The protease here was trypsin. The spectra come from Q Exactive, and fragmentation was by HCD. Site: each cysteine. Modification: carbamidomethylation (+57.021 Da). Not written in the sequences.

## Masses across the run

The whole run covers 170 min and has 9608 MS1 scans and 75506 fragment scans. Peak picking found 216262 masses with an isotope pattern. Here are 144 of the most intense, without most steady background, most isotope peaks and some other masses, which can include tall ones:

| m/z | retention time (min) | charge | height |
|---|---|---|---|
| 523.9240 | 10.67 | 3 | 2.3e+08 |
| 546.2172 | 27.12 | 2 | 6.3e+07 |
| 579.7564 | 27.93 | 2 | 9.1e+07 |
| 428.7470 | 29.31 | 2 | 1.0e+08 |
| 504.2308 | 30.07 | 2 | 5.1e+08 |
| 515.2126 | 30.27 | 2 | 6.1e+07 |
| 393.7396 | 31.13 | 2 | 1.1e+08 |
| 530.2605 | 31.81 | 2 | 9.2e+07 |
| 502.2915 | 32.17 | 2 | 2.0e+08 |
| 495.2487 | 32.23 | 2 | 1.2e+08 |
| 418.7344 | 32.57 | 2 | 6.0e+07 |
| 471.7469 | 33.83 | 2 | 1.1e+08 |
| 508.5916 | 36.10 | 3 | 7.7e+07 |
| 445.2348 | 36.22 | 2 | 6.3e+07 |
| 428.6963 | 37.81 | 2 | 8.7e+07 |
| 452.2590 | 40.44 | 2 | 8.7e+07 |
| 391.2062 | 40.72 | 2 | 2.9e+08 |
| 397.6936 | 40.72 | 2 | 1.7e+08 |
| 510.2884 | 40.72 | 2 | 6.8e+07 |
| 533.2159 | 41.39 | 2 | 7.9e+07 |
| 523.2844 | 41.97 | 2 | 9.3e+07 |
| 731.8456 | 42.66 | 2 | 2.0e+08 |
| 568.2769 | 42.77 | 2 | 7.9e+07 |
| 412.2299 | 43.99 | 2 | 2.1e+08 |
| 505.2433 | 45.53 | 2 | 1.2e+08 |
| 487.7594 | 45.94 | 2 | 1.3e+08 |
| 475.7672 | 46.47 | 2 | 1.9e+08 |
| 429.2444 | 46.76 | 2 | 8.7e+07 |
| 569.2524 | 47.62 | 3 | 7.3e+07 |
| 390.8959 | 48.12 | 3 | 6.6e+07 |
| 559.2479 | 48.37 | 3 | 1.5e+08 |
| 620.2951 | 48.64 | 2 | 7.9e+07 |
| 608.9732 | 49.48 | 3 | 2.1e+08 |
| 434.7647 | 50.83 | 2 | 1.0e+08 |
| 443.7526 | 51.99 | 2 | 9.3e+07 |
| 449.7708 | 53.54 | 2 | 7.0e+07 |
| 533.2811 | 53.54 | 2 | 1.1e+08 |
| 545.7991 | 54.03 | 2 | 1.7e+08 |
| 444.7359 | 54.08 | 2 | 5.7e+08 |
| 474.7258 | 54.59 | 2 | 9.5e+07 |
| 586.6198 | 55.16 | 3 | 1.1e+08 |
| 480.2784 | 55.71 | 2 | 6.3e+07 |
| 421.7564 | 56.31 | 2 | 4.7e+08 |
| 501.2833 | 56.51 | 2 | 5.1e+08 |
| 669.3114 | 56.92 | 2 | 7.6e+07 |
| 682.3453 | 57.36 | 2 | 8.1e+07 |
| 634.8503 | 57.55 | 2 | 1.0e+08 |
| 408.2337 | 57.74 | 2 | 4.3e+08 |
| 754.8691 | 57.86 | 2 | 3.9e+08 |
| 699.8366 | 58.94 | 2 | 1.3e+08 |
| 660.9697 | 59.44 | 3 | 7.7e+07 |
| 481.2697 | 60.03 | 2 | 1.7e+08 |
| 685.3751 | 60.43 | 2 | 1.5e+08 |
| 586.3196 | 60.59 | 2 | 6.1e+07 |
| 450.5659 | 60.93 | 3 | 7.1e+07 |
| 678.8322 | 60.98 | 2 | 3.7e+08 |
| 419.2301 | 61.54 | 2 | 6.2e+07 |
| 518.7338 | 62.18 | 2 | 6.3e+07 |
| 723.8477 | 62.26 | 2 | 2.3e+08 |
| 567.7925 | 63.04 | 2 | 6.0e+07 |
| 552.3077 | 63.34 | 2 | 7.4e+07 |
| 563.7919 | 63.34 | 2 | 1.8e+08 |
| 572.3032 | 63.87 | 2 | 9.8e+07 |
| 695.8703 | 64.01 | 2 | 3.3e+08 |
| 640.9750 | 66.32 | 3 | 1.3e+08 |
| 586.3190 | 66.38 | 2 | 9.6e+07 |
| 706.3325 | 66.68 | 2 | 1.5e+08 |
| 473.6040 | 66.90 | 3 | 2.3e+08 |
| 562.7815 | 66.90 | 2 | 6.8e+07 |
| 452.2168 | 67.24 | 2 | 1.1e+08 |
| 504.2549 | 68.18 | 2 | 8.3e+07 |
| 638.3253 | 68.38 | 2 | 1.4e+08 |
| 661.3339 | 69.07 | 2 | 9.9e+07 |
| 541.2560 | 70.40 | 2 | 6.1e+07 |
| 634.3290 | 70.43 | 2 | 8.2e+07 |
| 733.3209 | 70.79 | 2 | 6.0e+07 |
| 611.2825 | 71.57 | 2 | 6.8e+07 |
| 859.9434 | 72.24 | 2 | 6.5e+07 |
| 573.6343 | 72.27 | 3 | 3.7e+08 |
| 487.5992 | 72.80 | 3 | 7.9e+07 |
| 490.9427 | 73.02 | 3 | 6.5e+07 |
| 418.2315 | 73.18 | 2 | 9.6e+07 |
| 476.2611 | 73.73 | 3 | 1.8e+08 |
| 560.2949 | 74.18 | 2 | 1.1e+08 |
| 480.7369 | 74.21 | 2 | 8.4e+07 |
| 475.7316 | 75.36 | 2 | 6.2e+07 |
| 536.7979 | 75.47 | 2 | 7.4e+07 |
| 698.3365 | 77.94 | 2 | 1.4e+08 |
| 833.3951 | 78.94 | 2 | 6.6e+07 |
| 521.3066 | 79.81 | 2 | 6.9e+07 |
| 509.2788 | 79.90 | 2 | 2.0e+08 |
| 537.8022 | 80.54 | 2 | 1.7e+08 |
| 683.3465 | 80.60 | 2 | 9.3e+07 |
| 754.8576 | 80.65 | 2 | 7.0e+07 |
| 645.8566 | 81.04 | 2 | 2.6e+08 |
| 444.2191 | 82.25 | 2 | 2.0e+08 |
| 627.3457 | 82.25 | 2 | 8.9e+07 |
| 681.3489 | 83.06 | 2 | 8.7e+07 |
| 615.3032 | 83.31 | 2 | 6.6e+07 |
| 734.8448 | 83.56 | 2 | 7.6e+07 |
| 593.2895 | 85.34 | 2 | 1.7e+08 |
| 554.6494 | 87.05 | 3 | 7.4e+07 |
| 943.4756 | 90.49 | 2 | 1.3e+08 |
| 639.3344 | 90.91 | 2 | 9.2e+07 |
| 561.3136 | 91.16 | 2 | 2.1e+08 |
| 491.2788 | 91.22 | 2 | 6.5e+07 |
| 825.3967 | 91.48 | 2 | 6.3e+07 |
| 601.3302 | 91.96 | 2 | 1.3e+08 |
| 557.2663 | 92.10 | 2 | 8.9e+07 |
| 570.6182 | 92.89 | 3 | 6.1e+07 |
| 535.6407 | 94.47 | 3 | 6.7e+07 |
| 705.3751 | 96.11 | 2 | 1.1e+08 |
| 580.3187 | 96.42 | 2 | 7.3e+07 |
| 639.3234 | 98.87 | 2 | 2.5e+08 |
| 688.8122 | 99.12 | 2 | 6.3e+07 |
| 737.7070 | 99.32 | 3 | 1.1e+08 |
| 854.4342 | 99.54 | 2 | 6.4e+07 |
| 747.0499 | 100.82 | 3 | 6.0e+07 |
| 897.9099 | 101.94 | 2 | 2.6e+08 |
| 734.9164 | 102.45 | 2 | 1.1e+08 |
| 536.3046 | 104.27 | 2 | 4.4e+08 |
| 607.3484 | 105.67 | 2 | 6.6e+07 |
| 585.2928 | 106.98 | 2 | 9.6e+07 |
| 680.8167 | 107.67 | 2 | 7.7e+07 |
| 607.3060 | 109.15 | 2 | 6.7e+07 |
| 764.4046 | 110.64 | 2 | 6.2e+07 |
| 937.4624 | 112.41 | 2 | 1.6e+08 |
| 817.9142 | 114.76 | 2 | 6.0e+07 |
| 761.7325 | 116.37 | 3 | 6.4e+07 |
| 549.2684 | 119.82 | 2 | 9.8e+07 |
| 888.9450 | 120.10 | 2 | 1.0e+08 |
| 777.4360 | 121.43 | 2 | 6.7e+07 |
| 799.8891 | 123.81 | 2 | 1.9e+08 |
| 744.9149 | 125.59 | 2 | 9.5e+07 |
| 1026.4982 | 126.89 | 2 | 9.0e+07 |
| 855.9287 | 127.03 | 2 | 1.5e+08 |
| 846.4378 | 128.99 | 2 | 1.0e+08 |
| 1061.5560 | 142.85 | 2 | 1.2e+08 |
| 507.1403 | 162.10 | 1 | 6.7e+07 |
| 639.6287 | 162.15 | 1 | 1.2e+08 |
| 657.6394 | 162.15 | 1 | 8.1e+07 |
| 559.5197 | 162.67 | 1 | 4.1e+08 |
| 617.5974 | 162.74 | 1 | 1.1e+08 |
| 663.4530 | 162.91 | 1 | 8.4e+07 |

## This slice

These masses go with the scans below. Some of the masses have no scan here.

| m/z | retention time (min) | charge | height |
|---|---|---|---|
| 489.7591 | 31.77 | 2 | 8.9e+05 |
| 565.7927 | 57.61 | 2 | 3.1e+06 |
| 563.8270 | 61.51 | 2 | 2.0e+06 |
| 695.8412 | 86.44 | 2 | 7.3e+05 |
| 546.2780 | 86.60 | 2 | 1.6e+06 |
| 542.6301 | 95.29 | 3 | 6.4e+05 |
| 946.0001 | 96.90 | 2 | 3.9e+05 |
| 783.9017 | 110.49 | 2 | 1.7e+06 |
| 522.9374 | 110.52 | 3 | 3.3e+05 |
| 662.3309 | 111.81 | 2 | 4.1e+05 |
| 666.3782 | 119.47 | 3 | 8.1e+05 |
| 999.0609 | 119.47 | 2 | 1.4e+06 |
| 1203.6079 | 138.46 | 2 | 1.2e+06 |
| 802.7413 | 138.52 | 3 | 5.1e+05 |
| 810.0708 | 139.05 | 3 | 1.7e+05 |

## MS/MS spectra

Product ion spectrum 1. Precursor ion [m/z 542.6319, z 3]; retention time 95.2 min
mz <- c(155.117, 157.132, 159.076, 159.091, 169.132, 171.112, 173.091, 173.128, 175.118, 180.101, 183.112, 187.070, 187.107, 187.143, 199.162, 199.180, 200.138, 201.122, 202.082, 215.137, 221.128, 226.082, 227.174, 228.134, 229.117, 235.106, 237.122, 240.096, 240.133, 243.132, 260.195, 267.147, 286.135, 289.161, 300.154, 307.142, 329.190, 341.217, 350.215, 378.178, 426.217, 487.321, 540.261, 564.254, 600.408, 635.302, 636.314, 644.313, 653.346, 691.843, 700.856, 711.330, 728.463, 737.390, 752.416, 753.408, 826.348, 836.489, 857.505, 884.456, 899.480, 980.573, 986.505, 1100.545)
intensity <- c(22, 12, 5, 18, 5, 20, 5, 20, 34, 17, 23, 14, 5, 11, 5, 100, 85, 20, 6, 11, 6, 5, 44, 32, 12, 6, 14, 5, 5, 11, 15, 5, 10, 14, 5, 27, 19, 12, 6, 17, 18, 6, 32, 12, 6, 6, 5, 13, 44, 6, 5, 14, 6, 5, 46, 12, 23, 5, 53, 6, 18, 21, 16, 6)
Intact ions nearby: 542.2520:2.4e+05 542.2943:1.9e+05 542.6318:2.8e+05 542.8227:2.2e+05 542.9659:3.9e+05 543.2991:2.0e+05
Interpreted peaks:
175.118 → y1 +R
289.161 → y2 +N
426.217 → y3 +H
540.261 → y4 +N
653.346 → y5 +L
752.416 → y6 +V
899.480 → y7 +F
986.505 → y8 +S
1100.545 → y9 +N
227.174 → b2 +LL
636.314 → y5-NH3
635.302 → y11-NH3++
691.843 → y12-NH3++
199.180 → a2
300.154 → internal-LGE
ID: LLLGENSFVLNHNR (confidence 99%)

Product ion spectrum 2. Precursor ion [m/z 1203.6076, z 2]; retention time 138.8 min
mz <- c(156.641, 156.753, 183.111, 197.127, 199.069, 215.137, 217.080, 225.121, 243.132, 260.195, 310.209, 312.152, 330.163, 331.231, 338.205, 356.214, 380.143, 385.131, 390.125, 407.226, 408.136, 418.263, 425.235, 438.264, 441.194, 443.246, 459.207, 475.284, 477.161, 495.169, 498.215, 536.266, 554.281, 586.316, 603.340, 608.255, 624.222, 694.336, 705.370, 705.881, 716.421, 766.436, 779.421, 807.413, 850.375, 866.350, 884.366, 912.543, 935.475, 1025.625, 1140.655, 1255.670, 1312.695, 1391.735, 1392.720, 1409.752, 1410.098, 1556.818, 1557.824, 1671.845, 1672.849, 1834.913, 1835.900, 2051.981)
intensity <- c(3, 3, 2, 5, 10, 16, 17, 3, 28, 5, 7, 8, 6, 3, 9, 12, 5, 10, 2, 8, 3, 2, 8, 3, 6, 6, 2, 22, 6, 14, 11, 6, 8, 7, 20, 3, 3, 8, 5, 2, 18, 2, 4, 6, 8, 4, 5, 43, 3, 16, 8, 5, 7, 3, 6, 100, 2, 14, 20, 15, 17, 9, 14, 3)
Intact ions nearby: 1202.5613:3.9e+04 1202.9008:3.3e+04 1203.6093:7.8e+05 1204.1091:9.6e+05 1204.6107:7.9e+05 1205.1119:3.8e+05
Interpreted peaks:
260.195 → y2 +LK
331.231 → y3 +A
418.263 → y4 +S
475.284 → y5 +G
603.340 → y6 +Q
716.421 → y7 +I
912.543 → y9 +PV
1025.625 → y10 +L
1140.655 → y11 +D
1255.670 → y12 +D
1312.695 → y13 +G
1409.752 → y14 +P
1556.818 → y15 +F
1671.845 → y16 +D
1834.913 → y17 +Y
243.132 → b2 +EL
356.214 → b3 +L
443.246 → b4 +S
850.375 → b7 +EYD
586.316 → y6-NH3
1391.735 → y14-H2O
1392.720 → y14-NH3
225.121 → b2-H2O
338.205 → b3-H2O
425.235 → b4-H2O
554.281 → b5-H2O
215.137 → a2
197.127 → internal-PV
199.069 → internal-SE-H2O
217.080 → internal-SE
310.209 → internal-LPV
312.152 → internal-LSE-H2O
330.163 → internal-LSE
380.143 → internal-SEY
385.131 → internal-PGDD
390.125 → internal-EYD-H2O
408.136 → internal-EYD
438.264 → internal-PVIQ
441.194 → internal-DDLP
495.169 → internal-SEYD
498.215 → internal-PGDDL
1557.824 → y15 iso1
1672.849 → y16 iso1
ID: ELLSEYDFPGDDLPVIQGSALK (confidence 99%)

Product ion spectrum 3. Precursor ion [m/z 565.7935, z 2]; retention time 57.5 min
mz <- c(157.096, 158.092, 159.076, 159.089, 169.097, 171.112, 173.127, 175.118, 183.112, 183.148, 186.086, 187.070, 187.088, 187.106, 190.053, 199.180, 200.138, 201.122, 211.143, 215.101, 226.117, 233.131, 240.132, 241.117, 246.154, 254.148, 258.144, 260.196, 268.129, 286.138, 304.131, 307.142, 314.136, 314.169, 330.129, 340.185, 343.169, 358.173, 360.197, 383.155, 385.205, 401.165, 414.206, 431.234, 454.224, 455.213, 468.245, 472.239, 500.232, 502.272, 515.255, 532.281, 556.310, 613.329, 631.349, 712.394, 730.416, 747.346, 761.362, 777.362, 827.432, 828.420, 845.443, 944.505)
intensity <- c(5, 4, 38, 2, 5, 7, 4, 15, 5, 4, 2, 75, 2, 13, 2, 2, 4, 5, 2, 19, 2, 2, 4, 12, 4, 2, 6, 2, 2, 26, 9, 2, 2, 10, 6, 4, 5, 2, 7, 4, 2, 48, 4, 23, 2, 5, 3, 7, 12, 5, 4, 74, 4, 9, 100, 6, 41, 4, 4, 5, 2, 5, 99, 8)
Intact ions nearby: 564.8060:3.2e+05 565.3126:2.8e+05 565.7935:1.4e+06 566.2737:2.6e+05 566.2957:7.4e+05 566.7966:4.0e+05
Interpreted peaks:
175.118 → y1 +R
246.154 → y2 +A
360.197 → y3 +N
431.234 → y4 +A
532.281 → y5 +T
631.349 → y6 +V
730.416 → y7 +V
845.443 → y8 +D
944.505 → y9 +V
187.070 → b2 +DA
286.138 → b3 +V
401.165 → b4 +D
500.232 → b5 +V
158.092 → y1-NH3
343.169 → y3-NH3
414.206 → y4-NH3
515.255 → y5-NH3
827.432 → y8-H2O
828.420 → y8-NH3
268.129 → b3-H2O
383.155 → b4-H2O
159.076 → a2
258.144 → a3
472.239 → a5
171.112 → internal-AV
173.127 → internal-VT-CO
183.112 → internal-VT-H2O
186.086 → internal-AN
187.106 → internal-VD-CO
201.122 → internal-VT
215.101 → internal-VD
314.169 → internal-VDV
358.173 → internal-TANA
385.205 → internal-AVDV
ID: DAVDVVTANAR (confidence 99%)

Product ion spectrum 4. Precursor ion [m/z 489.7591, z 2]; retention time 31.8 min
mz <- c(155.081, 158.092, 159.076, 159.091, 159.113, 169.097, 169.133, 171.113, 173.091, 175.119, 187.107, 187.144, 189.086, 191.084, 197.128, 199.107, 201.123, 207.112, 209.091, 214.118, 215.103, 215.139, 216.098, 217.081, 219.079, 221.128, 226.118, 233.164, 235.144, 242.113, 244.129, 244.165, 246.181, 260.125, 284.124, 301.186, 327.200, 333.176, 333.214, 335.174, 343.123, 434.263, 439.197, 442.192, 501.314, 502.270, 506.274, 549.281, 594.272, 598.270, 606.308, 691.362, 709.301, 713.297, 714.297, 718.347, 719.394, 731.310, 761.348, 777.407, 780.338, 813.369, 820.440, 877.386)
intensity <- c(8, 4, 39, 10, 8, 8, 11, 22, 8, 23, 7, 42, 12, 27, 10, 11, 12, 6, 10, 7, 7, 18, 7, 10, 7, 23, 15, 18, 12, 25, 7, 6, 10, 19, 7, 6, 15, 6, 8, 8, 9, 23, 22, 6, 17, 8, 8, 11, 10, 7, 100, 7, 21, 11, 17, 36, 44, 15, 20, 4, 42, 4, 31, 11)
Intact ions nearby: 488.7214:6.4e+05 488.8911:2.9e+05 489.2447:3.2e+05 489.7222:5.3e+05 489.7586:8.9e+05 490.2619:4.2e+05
Interpreted peaks:
246.181 → y2 +VK
333.214 → y3 +S
434.263 → y4 +T
549.281 → y5 +D
606.308 → y6 +G
719.394 → y7 +L
820.440 → y8 +T
159.076 → b2 +SA
260.125 → b3 +T
242.113 → b3-H2O
ID: SATLGDTSVK (confidence 99%)

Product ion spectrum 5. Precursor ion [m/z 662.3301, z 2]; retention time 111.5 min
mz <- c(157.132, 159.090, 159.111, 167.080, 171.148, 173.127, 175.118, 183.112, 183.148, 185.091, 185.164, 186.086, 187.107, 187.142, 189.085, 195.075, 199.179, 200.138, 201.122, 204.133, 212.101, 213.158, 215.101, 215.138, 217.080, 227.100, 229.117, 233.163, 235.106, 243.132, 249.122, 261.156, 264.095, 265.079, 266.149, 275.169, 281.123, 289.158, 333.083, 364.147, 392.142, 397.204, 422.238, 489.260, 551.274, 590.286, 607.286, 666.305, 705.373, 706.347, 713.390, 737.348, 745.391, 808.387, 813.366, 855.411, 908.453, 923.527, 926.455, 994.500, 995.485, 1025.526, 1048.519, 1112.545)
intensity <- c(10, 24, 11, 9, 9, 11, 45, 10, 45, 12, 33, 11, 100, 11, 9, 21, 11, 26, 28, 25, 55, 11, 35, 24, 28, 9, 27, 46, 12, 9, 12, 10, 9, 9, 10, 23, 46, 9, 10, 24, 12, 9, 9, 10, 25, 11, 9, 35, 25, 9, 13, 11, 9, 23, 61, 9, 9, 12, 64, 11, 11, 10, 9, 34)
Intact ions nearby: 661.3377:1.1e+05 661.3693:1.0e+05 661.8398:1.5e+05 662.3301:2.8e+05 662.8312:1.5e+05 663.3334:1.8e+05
Interpreted peaks:
204.133 → y2 +GK
275.169 → y3 +A
422.238 → y4 +F
551.274 → y5 +E
666.305 → y6 +D
813.366 → y7 +F
926.455 → y8 +L
1025.526 → y9 +V
1112.545 → y10 +S
212.101 → b2 +NP
187.107 → y2-NH3
908.453 → y8-H2O
195.075 → b2-NH3
281.123 → b3-H2O
392.142 → internal-FDE
ID: NPSVLFDEFAGK (confidence 99%)

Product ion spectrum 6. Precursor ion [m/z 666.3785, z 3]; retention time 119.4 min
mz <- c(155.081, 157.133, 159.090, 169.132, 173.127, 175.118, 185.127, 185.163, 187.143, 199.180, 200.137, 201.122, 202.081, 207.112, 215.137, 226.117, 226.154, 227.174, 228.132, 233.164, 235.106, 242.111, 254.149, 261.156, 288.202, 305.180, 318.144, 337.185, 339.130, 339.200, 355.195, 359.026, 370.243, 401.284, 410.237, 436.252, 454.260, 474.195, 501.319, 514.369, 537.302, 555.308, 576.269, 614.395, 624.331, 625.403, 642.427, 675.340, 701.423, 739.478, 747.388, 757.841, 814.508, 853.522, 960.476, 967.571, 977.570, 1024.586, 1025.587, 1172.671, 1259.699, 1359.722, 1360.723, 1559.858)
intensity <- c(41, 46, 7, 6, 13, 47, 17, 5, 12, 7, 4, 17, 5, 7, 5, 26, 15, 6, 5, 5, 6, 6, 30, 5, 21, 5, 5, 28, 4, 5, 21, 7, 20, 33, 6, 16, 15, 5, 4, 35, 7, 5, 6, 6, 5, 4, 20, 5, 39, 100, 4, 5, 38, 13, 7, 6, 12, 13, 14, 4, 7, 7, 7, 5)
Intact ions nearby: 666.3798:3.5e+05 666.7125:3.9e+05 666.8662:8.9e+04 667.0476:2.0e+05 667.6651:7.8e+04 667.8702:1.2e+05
Interpreted peaks:
175.118 → y1 +R
288.202 → y2 +L
401.284 → y3 +I
514.369 → y4 +I
642.427 → y5 +Q
739.478 → y6 +P
370.243 → y6++
853.522 → y7 +N
967.571 → y8 +N
1024.586 → y9 +G
1359.722 → y12 +TSF
1559.858 → y14 +TV
185.127 → b2 +AI
339.200 → b4 +PG
625.403 → y5-NH3
157.133 → a2
155.081 → internal-PG
173.127 → internal-VT-CO
199.180 → internal-II-CO
201.122 → internal-VT
207.112 → internal-SF-CO
226.117 → internal-PQ
227.174 → internal-II
235.106 → internal-SF
254.149 → internal-PGV
355.195 → internal-PGVT
454.260 → internal-PGVTV
555.308 → internal-PGVTVT
1025.587 → y9 iso1
1360.723 → y12 iso1
ID: AIPGVTVTSFGNNPQIILR (confidence 99%)

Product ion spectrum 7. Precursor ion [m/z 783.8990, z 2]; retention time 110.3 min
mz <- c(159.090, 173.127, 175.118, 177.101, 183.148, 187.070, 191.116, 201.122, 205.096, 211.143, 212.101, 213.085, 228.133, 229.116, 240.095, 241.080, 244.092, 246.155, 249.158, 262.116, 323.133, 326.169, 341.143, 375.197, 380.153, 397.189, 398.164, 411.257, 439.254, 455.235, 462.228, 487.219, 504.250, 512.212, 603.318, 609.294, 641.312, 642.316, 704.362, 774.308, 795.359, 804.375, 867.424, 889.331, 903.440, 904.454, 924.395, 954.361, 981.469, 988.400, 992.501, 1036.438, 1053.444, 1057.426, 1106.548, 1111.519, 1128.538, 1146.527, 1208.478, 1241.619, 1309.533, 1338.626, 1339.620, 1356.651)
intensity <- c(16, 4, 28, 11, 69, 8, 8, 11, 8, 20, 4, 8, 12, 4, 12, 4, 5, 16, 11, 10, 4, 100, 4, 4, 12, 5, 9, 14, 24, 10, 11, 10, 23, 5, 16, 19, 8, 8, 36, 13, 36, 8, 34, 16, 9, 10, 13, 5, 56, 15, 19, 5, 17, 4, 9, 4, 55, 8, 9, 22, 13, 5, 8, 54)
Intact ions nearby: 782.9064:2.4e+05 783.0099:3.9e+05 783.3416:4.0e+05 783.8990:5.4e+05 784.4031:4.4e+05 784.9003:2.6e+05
Interpreted peaks:
175.118 → y1 +R
504.250 → y4 +SQN
603.318 → y5 +V
704.362 → y6 +T
867.424 → y7 +Y
981.469 → y8 +N
1128.538 → y9 +F
1241.619 → y10 +L
1356.651 → y11 +D
211.143 → b2 +PI
326.169 → b3 +D
439.254 → b4 +L
487.219 → y4-NH3
1111.519 → y9-NH3
1338.626 → y11-H2O
1339.620 → y11-NH3
183.148 → a2
411.257 → a4
173.127 → internal-TV-CO
201.122 → internal-TV
229.116 → internal-ID
262.116 → internal-FN
ID: PIDLFNYTVSQNR (confidence 99%)

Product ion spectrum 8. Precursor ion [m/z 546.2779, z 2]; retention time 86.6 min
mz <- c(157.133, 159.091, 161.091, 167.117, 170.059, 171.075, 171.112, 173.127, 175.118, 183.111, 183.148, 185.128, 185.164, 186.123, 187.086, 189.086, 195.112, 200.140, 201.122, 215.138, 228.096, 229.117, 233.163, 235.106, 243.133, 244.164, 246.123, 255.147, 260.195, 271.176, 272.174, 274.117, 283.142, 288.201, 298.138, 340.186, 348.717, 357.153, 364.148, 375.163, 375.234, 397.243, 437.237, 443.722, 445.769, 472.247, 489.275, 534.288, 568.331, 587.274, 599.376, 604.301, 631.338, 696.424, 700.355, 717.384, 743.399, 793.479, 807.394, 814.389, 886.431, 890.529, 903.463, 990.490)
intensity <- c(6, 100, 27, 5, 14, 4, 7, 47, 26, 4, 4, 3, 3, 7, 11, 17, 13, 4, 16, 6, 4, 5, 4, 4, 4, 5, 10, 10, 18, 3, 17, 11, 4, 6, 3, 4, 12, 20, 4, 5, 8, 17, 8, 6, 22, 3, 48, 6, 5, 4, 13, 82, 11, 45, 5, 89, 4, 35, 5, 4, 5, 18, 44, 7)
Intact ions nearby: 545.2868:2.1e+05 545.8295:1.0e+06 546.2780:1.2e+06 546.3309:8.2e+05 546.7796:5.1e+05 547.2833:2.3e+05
Interpreted peaks:
175.118 → y1 +R
288.201 → y2 +L
375.234 → y3 +S
489.275 → y4 +N
604.301 → y5 +D
717.384 → y6 +L
903.463 → y7 +W
990.490 → y8 +S
189.086 → b2 +TS
375.163 → b3 +W
271.176 → y2-NH3
472.247 → y4-NH3
587.274 → y5-NH3
700.355 → y6-NH3
886.431 → y7-NH3
443.722 → y7-NH3++
171.075 → b2-H2O
357.153 → b3-H2O
161.091 → a2
173.127 → internal-SL-CO
183.111 → internal-SL-H2O
201.122 → internal-SL
229.117 → internal-LD
246.123 → internal-SW-CO
274.117 → internal-SW
159.091 → immonium W
ID: TSWLDNSLR (confidence 99%)

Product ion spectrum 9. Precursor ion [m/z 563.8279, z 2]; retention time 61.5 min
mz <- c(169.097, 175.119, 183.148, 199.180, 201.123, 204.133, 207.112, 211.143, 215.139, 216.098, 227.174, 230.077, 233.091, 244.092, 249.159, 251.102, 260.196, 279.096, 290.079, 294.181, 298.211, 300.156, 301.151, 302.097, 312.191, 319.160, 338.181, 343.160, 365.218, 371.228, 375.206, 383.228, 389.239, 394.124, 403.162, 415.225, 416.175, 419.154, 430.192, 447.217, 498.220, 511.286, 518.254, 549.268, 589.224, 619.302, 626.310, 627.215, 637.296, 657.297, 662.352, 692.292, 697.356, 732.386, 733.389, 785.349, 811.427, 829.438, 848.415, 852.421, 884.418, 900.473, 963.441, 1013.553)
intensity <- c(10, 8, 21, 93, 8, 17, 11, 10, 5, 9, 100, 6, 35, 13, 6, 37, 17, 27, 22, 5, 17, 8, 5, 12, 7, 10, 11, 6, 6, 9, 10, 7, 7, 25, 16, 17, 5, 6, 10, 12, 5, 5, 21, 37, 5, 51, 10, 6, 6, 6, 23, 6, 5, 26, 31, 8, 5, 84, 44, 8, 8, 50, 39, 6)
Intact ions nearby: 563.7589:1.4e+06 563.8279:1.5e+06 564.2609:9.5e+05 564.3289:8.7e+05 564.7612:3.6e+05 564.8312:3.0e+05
Interpreted peaks:
204.133 → y2 +GK
319.160 → y3 +D
447.217 → y4 +Q
518.254 → y5 +A
619.302 → y6 +T
732.386 → y7 +L
829.438 → y8 +P
415.225 → y8++
900.473 → y9 +A
1013.553 → y10 +L
227.174 → b2 +IL
298.211 → b3 +A
301.151 → y3-H2O
430.192 → y4-NH3
811.427 → y8-H2O
199.180 → a2
169.097 → internal-AP
183.148 → internal-PL-CO
211.143 → internal-PL
215.139 → internal-LT
216.098 → internal-QD-CO
244.092 → internal-QD
294.181 → internal-PLT-H2O
312.191 → internal-PLT
383.228 → internal-APLT
416.175 → internal-TAQD
511.286 → internal-PLTAQ
626.310 → internal-PLTAQD
ID: ILAPLTAQDGK (confidence 99%)

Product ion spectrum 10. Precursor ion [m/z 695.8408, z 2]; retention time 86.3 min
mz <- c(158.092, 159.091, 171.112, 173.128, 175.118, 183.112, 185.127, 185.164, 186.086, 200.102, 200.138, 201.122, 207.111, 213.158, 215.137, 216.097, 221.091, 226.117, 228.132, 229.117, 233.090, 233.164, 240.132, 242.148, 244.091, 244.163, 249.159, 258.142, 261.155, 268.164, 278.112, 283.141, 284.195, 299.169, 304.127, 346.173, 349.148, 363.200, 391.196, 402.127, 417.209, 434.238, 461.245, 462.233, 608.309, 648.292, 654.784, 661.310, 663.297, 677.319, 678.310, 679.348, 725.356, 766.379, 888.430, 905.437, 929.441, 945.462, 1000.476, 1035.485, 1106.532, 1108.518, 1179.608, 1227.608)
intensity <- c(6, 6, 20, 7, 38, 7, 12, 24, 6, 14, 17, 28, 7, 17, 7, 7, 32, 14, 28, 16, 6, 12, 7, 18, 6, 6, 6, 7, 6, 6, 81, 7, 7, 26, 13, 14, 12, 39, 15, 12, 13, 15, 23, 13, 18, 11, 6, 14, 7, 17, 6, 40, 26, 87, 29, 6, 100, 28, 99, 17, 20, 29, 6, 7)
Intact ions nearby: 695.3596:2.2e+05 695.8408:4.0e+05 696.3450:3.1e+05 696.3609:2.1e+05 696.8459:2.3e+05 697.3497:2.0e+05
Interpreted peaks:
175.118 → y1 +R
461.245 → y4 +AQS
608.309 → y5 +F
679.348 → y6 +A
766.379 → y7 +S
929.441 → y8 +Y
1000.476 → y9 +A
1227.608 → y12 +GGL
221.091 → b2 +YG
278.112 → b3 +G
391.196 → b4 +L
462.233 → b5 +A
158.092 → y1-NH3
363.200 → a4
434.238 → a5
171.112 → internal-GL
185.127 → internal-LA
200.102 → internal-AQ
216.097 → internal-QS
228.132 → internal-GGL
242.148 → internal-GLA
299.169 → internal-GGLA
ID: YGGLAYSAFAQSR (confidence 99%)

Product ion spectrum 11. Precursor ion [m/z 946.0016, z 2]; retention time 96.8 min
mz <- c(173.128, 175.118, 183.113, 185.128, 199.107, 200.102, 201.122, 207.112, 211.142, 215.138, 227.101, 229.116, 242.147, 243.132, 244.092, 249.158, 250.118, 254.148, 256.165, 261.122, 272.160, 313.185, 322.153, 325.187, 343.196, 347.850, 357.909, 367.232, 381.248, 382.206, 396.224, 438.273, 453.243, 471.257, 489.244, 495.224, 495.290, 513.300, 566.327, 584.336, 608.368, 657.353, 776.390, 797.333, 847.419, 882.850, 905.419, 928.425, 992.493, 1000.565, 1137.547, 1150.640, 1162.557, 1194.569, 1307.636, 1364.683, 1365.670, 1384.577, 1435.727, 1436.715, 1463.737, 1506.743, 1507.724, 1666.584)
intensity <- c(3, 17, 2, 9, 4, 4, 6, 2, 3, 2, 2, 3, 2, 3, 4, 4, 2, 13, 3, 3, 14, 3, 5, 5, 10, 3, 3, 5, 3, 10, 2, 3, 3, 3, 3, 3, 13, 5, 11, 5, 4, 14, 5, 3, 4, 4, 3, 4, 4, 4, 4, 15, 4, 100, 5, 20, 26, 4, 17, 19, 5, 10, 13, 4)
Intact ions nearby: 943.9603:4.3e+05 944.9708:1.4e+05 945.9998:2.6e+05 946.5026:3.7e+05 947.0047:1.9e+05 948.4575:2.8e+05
Interpreted peaks:
175.118 → y1 +R
776.390 → y7
847.419 → y8 +A
1194.569 → y11 +PYS
1307.636 → y12 +L
1364.683 → y13 +G
1435.727 → y14 +A
1506.743 → y15 +A
185.128 → b2 +LA
272.160 → b3 +S
584.336 → b7
254.148 → b3-H2O
367.232 → b4-H2O
438.273 → b5-H2O
566.327 → b7-H2O
173.128 → internal-SL-CO
183.113 → internal-SL-H2O
200.102 → internal-AAG
201.122 → internal-SL
211.142 → internal-LP
215.138 → internal-TI
229.116 → internal-ID
242.147 → internal-AGL
256.165 → internal-LAA
261.122 → internal-PY
313.185 → internal-LAAG
325.187 → internal-QTI-H2O
343.196 → internal-QTI
ID: LASLAAGLPYSASGQTIDR (confidence 99%)

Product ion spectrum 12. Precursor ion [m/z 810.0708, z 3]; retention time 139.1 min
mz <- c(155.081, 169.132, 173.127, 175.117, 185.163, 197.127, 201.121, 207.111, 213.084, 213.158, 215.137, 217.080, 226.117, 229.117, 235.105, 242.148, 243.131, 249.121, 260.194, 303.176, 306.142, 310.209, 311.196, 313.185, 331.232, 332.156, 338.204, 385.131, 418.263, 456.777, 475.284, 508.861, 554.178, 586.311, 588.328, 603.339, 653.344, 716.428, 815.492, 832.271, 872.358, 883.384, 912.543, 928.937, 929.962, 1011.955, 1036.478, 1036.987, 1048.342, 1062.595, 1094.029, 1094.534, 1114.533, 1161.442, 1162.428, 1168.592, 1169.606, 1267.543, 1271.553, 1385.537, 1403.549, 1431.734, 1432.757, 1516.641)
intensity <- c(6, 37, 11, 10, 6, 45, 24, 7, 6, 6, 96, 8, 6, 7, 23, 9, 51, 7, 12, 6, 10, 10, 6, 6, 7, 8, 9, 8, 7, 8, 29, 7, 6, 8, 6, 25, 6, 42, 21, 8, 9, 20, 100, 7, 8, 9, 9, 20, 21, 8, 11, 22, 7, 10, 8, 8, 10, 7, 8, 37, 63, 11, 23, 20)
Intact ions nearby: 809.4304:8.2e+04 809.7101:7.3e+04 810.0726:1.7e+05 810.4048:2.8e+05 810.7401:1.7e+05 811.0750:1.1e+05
Against scan 2, the neutral mass is about 21.99 Da heavier. Shared peaks include scan 2's b2, y2, y3, y4, y5, y6, y7 and y9. Shifted by that mass: that scan's y14 to 1431.734.
Interpreted peaks:
260.194 → y2 +LK
331.232 → y3 +A
418.263 → y4 +S
475.284 → y5 +G
603.339 → y6 +Q
716.428 → y7 +I
815.492 → y8 +V
912.543 → y9 +P
456.777 → y9++
1431.734 → y14
1036.987 → y19++
243.131 → b2 +EL
1403.549 → b12
1516.641 → b13 +L
201.121 → y4-NH3++
586.311 → y6-NH3
338.204 → b3-H2O
1385.537 → b12-H2O
215.137 → a2
155.081 → internal-PG
169.132 → internal-PV-CO
185.163 → internal-VI-CO
197.127 → internal-PV
213.158 → internal-VI
217.080 → internal-SE
229.117 → internal-DL
242.148 → internal-IQ
310.209 → internal-LPV
ID: ELLSEYDFPGDDLPVIQGSALK with a sodium ion in place of a proton (+21.982 Da); the site is not settled (confidence 90%)

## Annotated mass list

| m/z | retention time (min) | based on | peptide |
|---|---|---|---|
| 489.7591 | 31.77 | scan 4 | SATLGDTSVK |
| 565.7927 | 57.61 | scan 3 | DAVDVVTANAR |
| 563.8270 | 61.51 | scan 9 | ILAPLTAQDGK |
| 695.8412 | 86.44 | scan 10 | YGGLAYSAFAQSR |
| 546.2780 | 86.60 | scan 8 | TSWLDNSLR |
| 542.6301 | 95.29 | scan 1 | LLLGENSFVLNHNR |
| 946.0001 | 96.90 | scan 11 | LASLAAGLPYSASGQTIDR |
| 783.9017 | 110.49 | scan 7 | PIDLFNYTVSQNR |
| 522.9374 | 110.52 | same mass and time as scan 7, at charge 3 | PIDLFNYTVSQNR |
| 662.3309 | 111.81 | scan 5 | NPSVLFDEFAGK |
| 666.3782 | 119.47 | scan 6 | AIPGVTVTSFGNNPQIILR |
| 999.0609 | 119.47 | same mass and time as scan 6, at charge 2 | AIPGVTVTSFGNNPQIILR |
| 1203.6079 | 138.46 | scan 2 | ELLSEYDFPGDDLPVIQGSALK |
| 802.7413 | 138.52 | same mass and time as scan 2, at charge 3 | ELLSEYDFPGDDLPVIQGSALK |
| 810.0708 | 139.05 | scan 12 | ELLSEYDFPGDDLPVIQGSALK, carrying a sodium ion in place of a proton (+21.982 Da) at an undetermined site |